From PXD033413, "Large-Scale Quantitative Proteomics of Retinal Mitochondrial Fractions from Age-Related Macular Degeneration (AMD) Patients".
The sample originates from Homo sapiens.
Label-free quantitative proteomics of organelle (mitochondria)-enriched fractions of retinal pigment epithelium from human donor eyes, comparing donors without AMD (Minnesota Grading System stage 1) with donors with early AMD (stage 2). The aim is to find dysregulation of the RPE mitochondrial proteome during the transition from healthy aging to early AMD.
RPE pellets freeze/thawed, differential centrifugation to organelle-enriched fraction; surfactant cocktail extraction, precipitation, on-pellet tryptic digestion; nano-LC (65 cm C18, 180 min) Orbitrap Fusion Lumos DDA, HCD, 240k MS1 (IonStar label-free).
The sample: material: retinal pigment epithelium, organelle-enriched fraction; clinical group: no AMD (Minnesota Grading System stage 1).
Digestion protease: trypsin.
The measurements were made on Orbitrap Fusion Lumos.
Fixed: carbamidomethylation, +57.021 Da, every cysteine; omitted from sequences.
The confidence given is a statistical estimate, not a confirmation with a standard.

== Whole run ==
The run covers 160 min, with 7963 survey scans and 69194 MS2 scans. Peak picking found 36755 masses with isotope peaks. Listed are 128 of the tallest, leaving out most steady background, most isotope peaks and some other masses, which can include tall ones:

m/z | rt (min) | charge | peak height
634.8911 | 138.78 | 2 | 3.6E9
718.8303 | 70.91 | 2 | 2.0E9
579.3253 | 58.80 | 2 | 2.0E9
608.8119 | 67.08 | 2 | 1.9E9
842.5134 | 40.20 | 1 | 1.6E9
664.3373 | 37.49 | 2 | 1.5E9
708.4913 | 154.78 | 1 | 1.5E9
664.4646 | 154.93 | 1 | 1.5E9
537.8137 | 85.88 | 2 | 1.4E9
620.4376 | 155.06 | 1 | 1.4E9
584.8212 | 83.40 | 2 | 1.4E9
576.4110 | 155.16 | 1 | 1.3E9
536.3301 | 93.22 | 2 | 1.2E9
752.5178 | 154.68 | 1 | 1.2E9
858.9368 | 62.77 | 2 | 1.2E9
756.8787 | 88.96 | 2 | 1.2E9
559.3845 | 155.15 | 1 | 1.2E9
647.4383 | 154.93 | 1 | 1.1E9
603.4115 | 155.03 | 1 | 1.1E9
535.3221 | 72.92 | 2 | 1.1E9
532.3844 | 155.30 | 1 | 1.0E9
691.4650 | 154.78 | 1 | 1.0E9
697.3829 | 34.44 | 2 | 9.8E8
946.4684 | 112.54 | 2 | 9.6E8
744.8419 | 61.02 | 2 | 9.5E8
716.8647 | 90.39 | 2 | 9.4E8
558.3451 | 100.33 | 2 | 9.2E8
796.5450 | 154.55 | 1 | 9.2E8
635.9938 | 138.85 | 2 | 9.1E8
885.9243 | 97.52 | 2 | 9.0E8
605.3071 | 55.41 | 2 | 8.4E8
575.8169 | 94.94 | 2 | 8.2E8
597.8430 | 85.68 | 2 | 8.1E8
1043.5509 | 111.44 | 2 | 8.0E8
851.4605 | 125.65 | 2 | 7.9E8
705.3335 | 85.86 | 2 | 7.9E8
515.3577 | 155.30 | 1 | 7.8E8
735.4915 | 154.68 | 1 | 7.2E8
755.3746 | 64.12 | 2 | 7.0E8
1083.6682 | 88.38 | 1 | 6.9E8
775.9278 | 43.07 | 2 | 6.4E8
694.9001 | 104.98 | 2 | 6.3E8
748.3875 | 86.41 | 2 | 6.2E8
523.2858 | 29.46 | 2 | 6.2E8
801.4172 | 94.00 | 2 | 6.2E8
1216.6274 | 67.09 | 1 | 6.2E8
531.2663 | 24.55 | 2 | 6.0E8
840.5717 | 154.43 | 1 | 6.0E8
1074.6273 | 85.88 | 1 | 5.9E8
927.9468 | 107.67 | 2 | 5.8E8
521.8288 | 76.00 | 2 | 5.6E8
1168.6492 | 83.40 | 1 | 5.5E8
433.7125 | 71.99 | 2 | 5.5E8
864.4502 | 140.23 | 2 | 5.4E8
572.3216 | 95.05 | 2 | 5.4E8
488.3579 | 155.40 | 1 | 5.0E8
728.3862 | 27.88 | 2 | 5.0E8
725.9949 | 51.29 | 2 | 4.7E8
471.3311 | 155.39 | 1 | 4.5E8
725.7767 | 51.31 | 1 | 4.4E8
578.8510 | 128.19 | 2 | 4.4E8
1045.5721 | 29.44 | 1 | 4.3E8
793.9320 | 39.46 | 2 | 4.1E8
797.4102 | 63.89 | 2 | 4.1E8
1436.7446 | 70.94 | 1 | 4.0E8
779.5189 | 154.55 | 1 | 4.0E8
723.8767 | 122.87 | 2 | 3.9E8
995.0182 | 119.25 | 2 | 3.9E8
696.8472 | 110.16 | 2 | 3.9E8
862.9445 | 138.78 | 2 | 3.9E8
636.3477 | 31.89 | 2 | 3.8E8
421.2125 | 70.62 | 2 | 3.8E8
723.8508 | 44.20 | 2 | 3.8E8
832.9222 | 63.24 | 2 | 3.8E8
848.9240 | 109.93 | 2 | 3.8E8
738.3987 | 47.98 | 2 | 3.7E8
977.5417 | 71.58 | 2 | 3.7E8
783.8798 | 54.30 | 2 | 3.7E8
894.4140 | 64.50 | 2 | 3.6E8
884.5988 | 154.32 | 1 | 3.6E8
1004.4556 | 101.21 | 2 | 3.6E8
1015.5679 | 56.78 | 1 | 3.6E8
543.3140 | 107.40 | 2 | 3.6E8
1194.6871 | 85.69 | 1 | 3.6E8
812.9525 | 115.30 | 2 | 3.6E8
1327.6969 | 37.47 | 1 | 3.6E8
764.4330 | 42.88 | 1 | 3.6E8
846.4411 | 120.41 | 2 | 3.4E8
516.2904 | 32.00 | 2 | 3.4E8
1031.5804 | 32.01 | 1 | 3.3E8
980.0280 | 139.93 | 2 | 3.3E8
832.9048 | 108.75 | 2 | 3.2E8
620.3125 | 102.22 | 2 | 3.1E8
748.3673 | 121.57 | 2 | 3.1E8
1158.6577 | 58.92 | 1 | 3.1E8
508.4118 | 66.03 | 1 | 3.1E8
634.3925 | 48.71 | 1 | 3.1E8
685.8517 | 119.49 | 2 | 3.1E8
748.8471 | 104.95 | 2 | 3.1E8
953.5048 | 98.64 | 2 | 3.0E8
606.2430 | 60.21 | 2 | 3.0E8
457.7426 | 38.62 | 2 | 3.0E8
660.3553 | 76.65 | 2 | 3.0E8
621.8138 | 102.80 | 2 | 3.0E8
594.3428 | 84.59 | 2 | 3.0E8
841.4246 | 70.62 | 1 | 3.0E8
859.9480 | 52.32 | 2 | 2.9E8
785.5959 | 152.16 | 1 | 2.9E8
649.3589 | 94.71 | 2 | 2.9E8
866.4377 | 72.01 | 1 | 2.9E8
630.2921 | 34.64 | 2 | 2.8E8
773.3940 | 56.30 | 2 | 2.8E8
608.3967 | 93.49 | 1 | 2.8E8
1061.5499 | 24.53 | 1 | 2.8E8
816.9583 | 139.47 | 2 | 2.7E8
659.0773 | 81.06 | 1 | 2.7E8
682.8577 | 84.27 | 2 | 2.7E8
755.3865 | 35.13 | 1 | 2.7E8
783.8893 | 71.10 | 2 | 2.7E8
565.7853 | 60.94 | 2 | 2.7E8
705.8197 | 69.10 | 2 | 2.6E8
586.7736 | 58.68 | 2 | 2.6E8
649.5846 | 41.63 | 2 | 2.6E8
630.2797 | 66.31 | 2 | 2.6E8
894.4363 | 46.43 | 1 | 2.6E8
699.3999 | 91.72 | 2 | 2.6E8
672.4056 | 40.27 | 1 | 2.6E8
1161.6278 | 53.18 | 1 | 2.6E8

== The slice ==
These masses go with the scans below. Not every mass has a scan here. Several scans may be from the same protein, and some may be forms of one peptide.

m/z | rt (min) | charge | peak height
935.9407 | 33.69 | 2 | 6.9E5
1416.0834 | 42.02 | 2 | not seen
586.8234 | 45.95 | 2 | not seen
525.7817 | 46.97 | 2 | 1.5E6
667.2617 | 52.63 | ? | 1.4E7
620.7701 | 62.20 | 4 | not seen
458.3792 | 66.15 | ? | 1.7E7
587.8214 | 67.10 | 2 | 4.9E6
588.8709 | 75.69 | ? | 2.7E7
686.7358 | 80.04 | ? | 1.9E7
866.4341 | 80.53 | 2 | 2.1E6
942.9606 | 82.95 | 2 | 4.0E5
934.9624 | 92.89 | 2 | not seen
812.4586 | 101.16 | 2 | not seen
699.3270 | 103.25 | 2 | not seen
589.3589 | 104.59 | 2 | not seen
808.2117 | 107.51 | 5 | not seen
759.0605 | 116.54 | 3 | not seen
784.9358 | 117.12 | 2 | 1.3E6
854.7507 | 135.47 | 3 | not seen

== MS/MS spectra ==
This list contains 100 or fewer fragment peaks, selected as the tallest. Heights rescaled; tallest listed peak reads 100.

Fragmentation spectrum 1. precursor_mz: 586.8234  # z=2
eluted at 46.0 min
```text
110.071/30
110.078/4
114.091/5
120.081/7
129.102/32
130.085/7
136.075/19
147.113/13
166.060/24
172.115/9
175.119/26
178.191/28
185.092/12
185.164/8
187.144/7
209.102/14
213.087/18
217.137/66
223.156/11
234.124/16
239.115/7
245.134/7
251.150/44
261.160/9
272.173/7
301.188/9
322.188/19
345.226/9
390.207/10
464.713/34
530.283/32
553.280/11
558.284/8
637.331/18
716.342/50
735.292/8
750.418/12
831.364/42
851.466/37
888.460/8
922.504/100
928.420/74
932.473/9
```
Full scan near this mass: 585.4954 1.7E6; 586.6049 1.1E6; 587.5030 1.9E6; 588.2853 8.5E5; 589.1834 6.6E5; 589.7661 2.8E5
Peptide: IHATLLEYGR
Chance of being right: 0.99
Not ruled out: none close
From: Coiled-coil domain-containing protein 93 (CCDC93, Q567U6)
Fragment annotation: 922.50 (y8) | 251.15 (b2) | 851.47 (y7) | 530.28 (y9++) | 110.07 (immonium H) | 175.12 (y1) | 136.08 (immonium Y) | 322.19 (b3) | 637.33 (y5) | 750.42 (y6) | 223.16 (a2)

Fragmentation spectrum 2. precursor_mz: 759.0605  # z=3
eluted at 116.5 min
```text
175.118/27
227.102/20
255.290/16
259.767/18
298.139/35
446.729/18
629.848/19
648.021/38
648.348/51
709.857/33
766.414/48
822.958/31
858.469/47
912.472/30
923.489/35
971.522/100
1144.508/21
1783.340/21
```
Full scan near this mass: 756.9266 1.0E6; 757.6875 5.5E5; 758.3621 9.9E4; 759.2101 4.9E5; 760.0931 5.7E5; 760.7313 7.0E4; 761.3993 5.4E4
Peptide: DAFPEAIIVKPSDIFGREDR
Chance of being right: 0.90
Not ruled out: none close
From: NADH dehydrogenase [ubiquinone] 1 alpha subcomplex subunit 9, mitochondrial (NDUFA9, Q16795)
Fragment annotation: 971.52 (y17++) | 766.41 (y13++) | 858.47 (y15++) | 648.02 (y17+++) | 298.14 (int PEA) | 822.96 (y14++) | 175.12 (y1) | 227.10 (int PE) | 446.73 (y7++)

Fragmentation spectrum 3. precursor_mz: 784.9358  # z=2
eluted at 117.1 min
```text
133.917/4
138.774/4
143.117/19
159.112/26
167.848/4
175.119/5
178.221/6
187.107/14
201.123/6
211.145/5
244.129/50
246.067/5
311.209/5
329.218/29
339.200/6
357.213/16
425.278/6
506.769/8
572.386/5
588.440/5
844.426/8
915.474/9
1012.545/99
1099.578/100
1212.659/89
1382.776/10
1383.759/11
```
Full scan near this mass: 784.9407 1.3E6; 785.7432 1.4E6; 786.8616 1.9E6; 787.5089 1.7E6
Peptide: SVGILSPSYTLLYR
Chance of being right: 0.90
Not ruled out: none close
From: DENN domain-containing protein 11 (DENND11, A4D1U4)
Fragment annotation: 1099.58 (y9) | 1012.55 (y8) | 1212.66 (y10) | 244.13 (b3) | 329.22 (a4) | 159.11 (a2) | 357.21 (b4) | 187.11 (b2) | 1382.78 (y12) | 201.12 (int LS) | 339.20 (b4-H2O) | 175.12 (y1)

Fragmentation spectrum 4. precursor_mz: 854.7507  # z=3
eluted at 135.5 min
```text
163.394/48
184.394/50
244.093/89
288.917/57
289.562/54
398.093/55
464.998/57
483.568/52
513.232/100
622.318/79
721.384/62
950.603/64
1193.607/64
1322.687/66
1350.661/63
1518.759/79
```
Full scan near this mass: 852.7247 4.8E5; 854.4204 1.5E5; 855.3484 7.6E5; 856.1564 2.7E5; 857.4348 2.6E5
Peptide: NESTVPESVTPVEGDWLVWTSTK via the M+1 peak
Chance of being right: 0.60
Not ruled out: something unlisted (prob. 0.40)
From: Neurobeachin-like protein 1 (NBEAL1, Q6ZS30), if the peptide is right
Fragment annotation: 513.23 (b5-H2O) | 244.09 (b2) | 622.32 (y5) | 721.38 (y6)

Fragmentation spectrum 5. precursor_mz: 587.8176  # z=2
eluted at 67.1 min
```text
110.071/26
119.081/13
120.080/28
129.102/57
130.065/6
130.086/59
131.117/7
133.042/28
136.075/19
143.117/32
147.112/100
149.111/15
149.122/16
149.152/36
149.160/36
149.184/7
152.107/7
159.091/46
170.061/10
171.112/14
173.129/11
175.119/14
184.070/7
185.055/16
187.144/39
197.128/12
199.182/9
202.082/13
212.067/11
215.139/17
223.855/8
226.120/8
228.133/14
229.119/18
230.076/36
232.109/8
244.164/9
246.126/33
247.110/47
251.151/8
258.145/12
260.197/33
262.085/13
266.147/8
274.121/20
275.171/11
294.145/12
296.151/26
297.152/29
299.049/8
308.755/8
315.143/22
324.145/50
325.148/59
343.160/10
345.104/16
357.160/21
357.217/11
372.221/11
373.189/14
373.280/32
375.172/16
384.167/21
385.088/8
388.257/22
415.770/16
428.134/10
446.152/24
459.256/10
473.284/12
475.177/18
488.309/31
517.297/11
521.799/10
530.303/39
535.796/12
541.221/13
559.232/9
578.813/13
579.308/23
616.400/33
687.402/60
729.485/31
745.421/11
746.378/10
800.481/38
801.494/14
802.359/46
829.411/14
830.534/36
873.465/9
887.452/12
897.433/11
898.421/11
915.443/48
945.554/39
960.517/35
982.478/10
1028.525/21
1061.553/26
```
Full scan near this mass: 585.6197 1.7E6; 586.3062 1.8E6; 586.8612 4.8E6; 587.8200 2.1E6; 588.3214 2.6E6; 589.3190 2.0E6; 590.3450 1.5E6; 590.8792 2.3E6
Peptide: DNDTLKDLLK
Chance of being right: 0.99
Not ruled out: none close
From: Golgi reassembly-stacking protein 2 (GORASP2, Q9H8Y8)
Fragment annotation: 147.11 (y1) | 130.09 (y1-NH3) | 129.10 (y1-H2O) | 915.44 (b8) | 802.36 (b7) | 530.30 (y9++) | 945.55 (y8) | 230.08 (b2) | 830.53 (y7) | 260.20 (y2) | 616.40 (y5) | 373.28 (y3) | 729.49 (y6) | 488.31 (y4) | 446.15 (b4) | 579.31 (precursor-NH3++) | 1028.53 (b9) | 345.10 (b3) | 415.77 (y7++) | 202.08 (a2) | 541.22 (b5-H2O) | 578.81 (precursor-H2O++) | 473.28 (y8++) | 897.43 (b8-H2O) | 898.42 (b8-NH3) | 212.07 (b2-H2O) | 428.13 (b4-H2O) | 521.80 (y9-NH3++) | 559.23 (b5)
Further peaks fit a co-eluting peptide: LTCLVAELQK [z=2] - 215.14 (b2) | 275.17 (y2) | 375.17 (b3) | 388.26 (y3) | 517.30 (y4) | 687.40 (y6) | 800.48 (y7) | 960.52 (y8)

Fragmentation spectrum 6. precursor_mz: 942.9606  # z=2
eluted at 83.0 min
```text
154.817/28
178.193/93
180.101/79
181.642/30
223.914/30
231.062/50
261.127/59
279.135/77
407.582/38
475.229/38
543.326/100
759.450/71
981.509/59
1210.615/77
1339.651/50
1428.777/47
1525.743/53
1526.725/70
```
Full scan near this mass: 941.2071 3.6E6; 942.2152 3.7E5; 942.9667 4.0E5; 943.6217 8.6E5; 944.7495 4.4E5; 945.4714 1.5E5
Peptide: LM[+15.9949]VDAEQTYFQPAISR
Chance of being right: 0.90
Not ruled out: none close
From: Proline dehydrogenase 1, mitochondrial (PRODH, O43272)
Fragment annotation: 543.33 (y5) | 1210.62 (y10) | 261.13 (b2) | 981.51 (y8) | 1525.74 (y13) | 1339.65 (y11) | 475.23 (b4)

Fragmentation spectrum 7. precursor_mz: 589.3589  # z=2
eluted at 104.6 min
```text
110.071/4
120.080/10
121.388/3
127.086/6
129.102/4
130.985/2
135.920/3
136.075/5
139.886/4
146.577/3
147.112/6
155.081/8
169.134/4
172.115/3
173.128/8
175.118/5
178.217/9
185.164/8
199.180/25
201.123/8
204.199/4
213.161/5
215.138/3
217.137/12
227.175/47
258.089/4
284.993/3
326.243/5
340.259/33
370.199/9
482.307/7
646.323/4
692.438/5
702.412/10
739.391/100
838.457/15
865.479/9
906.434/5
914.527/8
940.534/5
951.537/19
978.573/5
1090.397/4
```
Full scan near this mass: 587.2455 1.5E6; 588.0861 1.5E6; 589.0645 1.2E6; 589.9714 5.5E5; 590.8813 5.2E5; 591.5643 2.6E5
Peptide: LLLVPCPPLR
Chance of being right: 0.99
Not ruled out: none close
From: ATPase family gene 2 protein homolog B (AFG2B, Q9BVQ7)
Fragment annotation: 739.39 (y6) | 227.18 (b2) | 340.26 (b3) | 199.18 (a2) | 951.54 (y8) | 838.46 (y7) | 370.20 (y6++) | 185.16 (int LV-CO) | 482.31 (y4) | 326.24 (int LLV) | 213.16 (int LV) | 175.12 (y1) | 258.09 (int PC)

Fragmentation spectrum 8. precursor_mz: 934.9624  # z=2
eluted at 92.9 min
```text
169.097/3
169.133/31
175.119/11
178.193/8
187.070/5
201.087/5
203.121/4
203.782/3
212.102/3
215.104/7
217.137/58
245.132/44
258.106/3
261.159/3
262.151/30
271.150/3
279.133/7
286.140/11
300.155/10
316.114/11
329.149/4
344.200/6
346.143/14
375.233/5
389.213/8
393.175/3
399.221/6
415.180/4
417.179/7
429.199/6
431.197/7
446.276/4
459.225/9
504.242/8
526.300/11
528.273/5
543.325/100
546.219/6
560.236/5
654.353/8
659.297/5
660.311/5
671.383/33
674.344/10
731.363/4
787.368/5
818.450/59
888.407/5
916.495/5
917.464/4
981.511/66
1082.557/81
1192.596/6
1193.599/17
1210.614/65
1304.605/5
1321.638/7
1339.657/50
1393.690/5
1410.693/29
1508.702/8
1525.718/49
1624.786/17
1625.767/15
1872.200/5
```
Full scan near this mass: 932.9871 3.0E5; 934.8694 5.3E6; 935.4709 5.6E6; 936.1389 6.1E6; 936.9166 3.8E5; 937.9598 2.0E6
Against scan 6, the neutral mass is about 16.00 Da lighter. The peaks in common include scan 6's y5, y8, y10, y11 and y13. Shifted by that mass: that scan's b2 to 245.13, b4 to 459.23.
Peptide: LMVDAEQTYFQPAISR
Chance of being right: 0.99
Not ruled out: none close
From: Proline dehydrogenase 1, mitochondrial (PRODH, O43272)
Fragment annotation: 543.33 (y5) | 1082.56 (y9) | 981.51 (y8) | 1210.61 (y10) | 818.45 (y7) | 217.14 (a2) | 1339.66 (y11) | 1525.72 (y13) | 245.13 (b2) | 671.38 (y6) | 262.15 (y2) | 1410.69 (y12) | 1624.79 (y14) | 1193.60 (y10-NH3) | 346.14 (int MVD) | 286.14 (int VDA) | 316.11 (int DAE) | 526.30 (y5-NH3) | 175.12 (y1) | 459.23 (b4) | 1508.70 (y13-NH3) | 654.35 (y6-NH3) | 1321.64 (y11-H2O) | 417.18 (int MVDA) | 215.10 (int VD) | 344.20 (b3) | 1192.60 (y10-H2O) | 375.23 (y3) | 787.37 (b7) | 201.09 (int AE) | 187.07 (int DA) | 1393.69 (y12-NH3) | 659.30 (b6) | 888.41 (b8) | 446.28 (y4) | 415.18 (int VDAE) | 393.18 (int QTY) | 258.11 (int EQ) | 169.10 (int PA)

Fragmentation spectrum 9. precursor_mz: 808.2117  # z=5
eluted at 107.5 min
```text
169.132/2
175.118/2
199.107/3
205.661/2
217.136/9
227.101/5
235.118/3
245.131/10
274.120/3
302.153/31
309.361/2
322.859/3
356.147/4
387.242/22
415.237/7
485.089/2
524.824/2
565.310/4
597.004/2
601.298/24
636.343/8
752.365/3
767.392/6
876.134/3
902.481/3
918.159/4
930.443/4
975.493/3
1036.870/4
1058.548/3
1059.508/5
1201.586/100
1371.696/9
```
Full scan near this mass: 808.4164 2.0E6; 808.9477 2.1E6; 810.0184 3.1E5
Peptide: LCPHPLLRPPPSAAPQAILCHPSLQPEEYMAYVQR
Chance of being right: 0.90
Not ruled out: none close
From: Protein OS-9 (OS9, Q13438)
Fragment annotation: 636.34 (y5) | 767.39 (y6) | 918.16 (b25+++) | 930.44 (y7) | 565.31 (y4) | 902.48 (b17++) | 274.12 (b2) | 175.12 (y1)
Further peaks fit a co-eluting peptide: IMGIPEEEQMGLLR [z=2] - 245.13 (b2) | 302.15 (b3) | 415.24 (b4) | 975.49 (y8) | 1201.59 (y10)

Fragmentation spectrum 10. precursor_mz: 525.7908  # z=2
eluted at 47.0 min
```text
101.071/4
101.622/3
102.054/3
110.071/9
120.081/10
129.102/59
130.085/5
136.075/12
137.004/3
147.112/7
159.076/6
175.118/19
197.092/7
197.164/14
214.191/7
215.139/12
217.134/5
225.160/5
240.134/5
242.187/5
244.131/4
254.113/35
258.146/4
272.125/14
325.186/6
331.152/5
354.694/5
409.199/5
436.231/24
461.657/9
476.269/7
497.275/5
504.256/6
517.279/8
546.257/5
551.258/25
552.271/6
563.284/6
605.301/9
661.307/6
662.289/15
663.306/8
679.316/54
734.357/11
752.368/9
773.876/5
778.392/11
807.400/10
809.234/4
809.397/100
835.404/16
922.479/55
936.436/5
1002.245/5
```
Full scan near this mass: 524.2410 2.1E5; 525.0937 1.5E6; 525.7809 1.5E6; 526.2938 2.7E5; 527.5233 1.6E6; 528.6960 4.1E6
Peptide: KIGFEAVMR
Chance of being right: 0.98
Not ruled out: none close
From: Protein transport protein Sec24B (SEC24B, O95487) (or a close relative)
Fragment annotation: 809.40 (y7) | 922.48 (y8) | 175.12 (y1) | 734.36 (y6-H2O) | 120.08 (immonium F) | 605.30 (y5) | 752.37 (y6) | 517.28 (precursor-NH3++) | 476.27 (y4) | 214.19 (a2) | 242.19 (b2) | 225.16 (b2-NH3) | 102.05 (immonium E)

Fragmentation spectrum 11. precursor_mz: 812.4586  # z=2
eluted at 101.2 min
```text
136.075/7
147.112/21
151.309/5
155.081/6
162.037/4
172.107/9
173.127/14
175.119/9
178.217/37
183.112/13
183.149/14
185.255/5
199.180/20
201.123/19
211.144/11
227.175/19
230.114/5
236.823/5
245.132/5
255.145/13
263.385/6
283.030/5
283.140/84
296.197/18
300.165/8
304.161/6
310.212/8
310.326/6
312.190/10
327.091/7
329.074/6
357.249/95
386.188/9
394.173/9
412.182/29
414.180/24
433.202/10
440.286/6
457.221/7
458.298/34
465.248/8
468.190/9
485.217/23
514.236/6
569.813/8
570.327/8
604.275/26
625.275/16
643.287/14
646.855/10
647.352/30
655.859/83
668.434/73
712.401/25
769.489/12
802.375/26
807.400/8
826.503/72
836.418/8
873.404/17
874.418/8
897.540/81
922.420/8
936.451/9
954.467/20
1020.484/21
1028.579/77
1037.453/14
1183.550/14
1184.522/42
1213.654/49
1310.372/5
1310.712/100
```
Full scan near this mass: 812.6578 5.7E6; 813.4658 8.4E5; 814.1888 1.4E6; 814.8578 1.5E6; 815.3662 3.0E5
Peptide: ISLPGQMAGTPITPLK
Chance of being right: 0.99
Not ruled out: none close
From: Golgi reassembly-stacking protein 2 (GORASP2, Q9H8Y8)
Fragment annotation: 1310.71 (y13) | 357.25 (y3) | 283.14 (int PGQ) | 655.86 (y13++) | 897.54 (y9) | 1028.58 (y10) | 668.43 (y6) | 826.50 (y8) | 1213.65 (y12) | 458.30 (y4) | 647.35 (y13-NH3++) | 712.40 (y14++) | 414.18 (int PGQM) | 485.22 (int PGQMA) | 147.11 (y1) | 201.12 (b2) | 296.20 (b3-H2O) | 183.15 (int LP-CO) | 173.13 (a2) | 183.11 (b2-H2O) | 211.14 (int LP) | 312.19 (int TPI) | 646.86 (y13-H2O++) | 569.81 (y11-H2O++) | 440.29 (y4-H2O) | 155.08 (int PG) | 230.11 (int AGT)

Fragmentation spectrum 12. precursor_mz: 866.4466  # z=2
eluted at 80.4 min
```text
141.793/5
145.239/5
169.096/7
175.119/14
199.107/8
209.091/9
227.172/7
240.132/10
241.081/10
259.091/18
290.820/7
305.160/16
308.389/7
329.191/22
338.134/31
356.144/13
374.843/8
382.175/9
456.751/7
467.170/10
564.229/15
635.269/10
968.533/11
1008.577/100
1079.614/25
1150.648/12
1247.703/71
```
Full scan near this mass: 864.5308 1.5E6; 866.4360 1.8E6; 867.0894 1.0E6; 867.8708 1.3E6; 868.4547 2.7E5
Peptide: EPEEPAAPEVLLQPGR
Chance of being right: 0.90
Not ruled out: none close
From: DENN domain-containing protein 11 (DENND11, A4D1U4)
Fragment annotation: 1008.58 (y9) | 1247.70 (y12) | 338.13 (b3-H2O) | 1079.61 (y10) | 329.19 (y3) | 259.09 (int EE) | 564.23 (b5-H2O) | 175.12 (y1) | 356.14 (b3) | 1150.65 (y11) | 635.27 (b6-H2O) | 241.08 (int EE-H2O) | 467.17 (b4-H2O) | 240.13 (int PAA) | 209.09 (b2-H2O) | 199.11 (a2) | 169.10 (int PA) | 227.17 (int LL)

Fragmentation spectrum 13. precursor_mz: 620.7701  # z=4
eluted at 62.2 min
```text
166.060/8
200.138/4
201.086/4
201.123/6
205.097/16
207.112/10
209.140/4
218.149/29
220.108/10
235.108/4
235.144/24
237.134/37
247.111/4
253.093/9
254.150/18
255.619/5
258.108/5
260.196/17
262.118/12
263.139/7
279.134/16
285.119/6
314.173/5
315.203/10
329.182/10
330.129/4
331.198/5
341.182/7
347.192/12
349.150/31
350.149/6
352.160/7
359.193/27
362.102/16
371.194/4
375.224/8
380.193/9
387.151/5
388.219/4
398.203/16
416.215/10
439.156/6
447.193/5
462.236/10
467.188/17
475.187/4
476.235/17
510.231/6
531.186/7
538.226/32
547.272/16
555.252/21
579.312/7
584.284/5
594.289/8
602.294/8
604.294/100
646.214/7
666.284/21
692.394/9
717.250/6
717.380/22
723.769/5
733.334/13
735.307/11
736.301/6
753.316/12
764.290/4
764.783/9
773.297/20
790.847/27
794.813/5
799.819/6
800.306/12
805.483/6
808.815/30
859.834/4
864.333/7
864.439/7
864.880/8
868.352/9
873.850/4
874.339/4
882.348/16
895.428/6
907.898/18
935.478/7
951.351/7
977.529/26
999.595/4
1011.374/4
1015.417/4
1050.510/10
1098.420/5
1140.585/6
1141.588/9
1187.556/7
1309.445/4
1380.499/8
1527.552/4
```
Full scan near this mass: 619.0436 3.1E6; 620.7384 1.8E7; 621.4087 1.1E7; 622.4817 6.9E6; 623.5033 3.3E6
Peptide: VHN[+0.9840]DAQSFDYDHDAFLGAEEAK
Chance of being right: 0.99
Not ruled out: none close
From: Calumenin (CALU, O43852)
Fragment annotation: 604.29 (y6) | 237.13 (b2) | 538.23 (b5) | 808.82 (b14++) | 218.15 (y2) | 359.19 (y7++) | 790.85 (y14++) | 717.38 (y7) | 666.28 (b6) | 773.30 (b13++) | 907.90 (y16++) | 476.24 (y4) | 467.19 (b4) | 547.27 (y5) | 882.35 (b15++) | 733.33 (y13++) | 753.32 (b7) | 800.31 (b14-NH3++) | 347.19 (y3) | 735.31 (b7-H2O) | 207.11 (int SF-CO) | 329.18 (y3-H2O) | 1050.51 (y10) | 253.09 (int HN[+0.9840]) | 764.78 (b13-NH3++) | 594.29 (y11++) | 531.19 (int DYDH) | 352.16 (b3) | 935.48 (y9) | 864.44 (y8) | 439.16 (int HN[+0.9840]DA) | 201.12 (y2-NH3) | 510.23 (a5) | 387.15 (int GAEE) | 258.11 (int GAE) | 201.09 (int AE) | 200.14 (y2-H2O) | 330.13 (int AEE) | 764.29 (b13-H2O++) | 209.14 (a2) | 235.11 (int SF) | 1015.42 (b9) | 371.19 (int LGAE)

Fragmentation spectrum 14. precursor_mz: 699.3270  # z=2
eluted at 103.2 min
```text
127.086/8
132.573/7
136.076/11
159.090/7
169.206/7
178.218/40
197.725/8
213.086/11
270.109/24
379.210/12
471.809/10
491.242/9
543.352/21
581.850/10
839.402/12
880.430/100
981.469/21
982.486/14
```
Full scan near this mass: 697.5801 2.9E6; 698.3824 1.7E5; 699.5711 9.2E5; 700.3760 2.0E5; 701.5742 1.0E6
Peptide: GPDFTPAFADFGR
Chance of being right: 0.90
Not ruled out: none close
From: Eukaryotic translation initiation factor 4 gamma 3 (EIF4G3, O43432)
Fragment annotation: 880.43 (y8) | 270.11 (b3) | 981.47 (y9) | 379.21 (y3) | 213.09 (int PD) | 491.24 (y9++) | 127.09 (a2)

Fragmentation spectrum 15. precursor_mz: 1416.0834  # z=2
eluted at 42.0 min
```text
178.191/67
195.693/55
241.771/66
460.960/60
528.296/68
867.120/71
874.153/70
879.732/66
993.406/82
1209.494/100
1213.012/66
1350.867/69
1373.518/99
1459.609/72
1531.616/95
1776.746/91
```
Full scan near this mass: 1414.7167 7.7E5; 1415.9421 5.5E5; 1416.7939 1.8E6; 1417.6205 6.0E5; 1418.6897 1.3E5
Peptide: SISQSSTDSYSSAASYTDSSDDETSPR
Chance of being right: 0.60
Not ruled out: something unlisted (prob. 0.40)
From: Adenosylhomocysteinase 3 (AHCYL2, Q96HN2), if the peptide is right
Fragment annotation: 1209.49 (y11) | 993.41 (y9) | 1459.61 (b15)

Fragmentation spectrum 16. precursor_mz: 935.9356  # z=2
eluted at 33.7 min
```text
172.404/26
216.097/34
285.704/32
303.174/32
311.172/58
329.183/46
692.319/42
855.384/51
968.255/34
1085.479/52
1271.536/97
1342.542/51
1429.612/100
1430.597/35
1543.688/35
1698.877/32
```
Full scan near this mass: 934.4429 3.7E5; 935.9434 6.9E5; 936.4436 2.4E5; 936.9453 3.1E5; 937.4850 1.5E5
Peptide: LSQISAGETEYNTQDSK
Chance of being right: 0.90
Not ruled out: none close
From: Neurobeachin-like protein 1 (NBEAL1, Q6ZS30)
Fragment annotation: 1429.61 (y13) | 1271.54 (y11) | 311.17 (b3-H2O) | 1085.48 (y9) | 855.38 (y7) | 329.18 (b3) | 692.32 (y6) | 216.10 (int SQ)

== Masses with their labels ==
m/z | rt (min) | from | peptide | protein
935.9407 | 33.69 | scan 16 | LSQISAGETEYNTQDSK | NBEAL1
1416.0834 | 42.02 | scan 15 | SISQSSTDSYSSAASYTDSSDDETSPR (uncertain) | AHCYL2, if the peptide is right
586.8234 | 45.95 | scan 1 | IHATLLEYGR | CCDC93
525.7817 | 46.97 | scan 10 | KIGFEAVMR | SEC24B (or a close relative)
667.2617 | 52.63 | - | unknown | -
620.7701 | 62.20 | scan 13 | VHN[+0.9840]DAQSFDYDHDAFLGAEEAK | CALU
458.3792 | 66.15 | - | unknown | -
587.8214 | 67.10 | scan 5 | DNDTLKDLLK | GORASP2
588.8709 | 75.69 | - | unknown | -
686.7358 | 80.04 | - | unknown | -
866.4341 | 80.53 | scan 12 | EPEEPAAPEVLLQPGR | DENND11
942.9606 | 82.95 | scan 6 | LM[+15.9949]VDAEQTYFQPAISR | PRODH
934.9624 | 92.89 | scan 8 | LMVDAEQTYFQPAISR | PRODH
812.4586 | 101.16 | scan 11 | ISLPGQMAGTPITPLK | GORASP2
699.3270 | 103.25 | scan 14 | GPDFTPAFADFGR | EIF4G3
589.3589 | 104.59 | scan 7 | LLLVPCPPLR | AFG2B
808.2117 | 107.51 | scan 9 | LCPHPLLRPPPSAAPQAILCHPSLQPEEYMAYVQR | OS9
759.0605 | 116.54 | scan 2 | DAFPEAIIVKPSDIFGREDR | NDUFA9
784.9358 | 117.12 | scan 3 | SVGILSPSYTLLYR | DENND11
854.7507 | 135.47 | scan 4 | NESTVPESVTPVEGDWLVWTSTK via the M+1 peak (uncertain) | NBEAL1, if the peptide is right

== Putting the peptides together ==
- Scans 3 and 12: 2 peptides of DENN domain-containing protein 11 (DENND11, A4D1U4). These scans cover residues 51-66 and 153-166 of its 455 residues.
- Scans 5 and 11: 2 peptides of Golgi reassembly-stacking protein 2 (GORASP2, Q9H8Y8). These scans cover residues 51-60 and 213-228 of its 452 residues.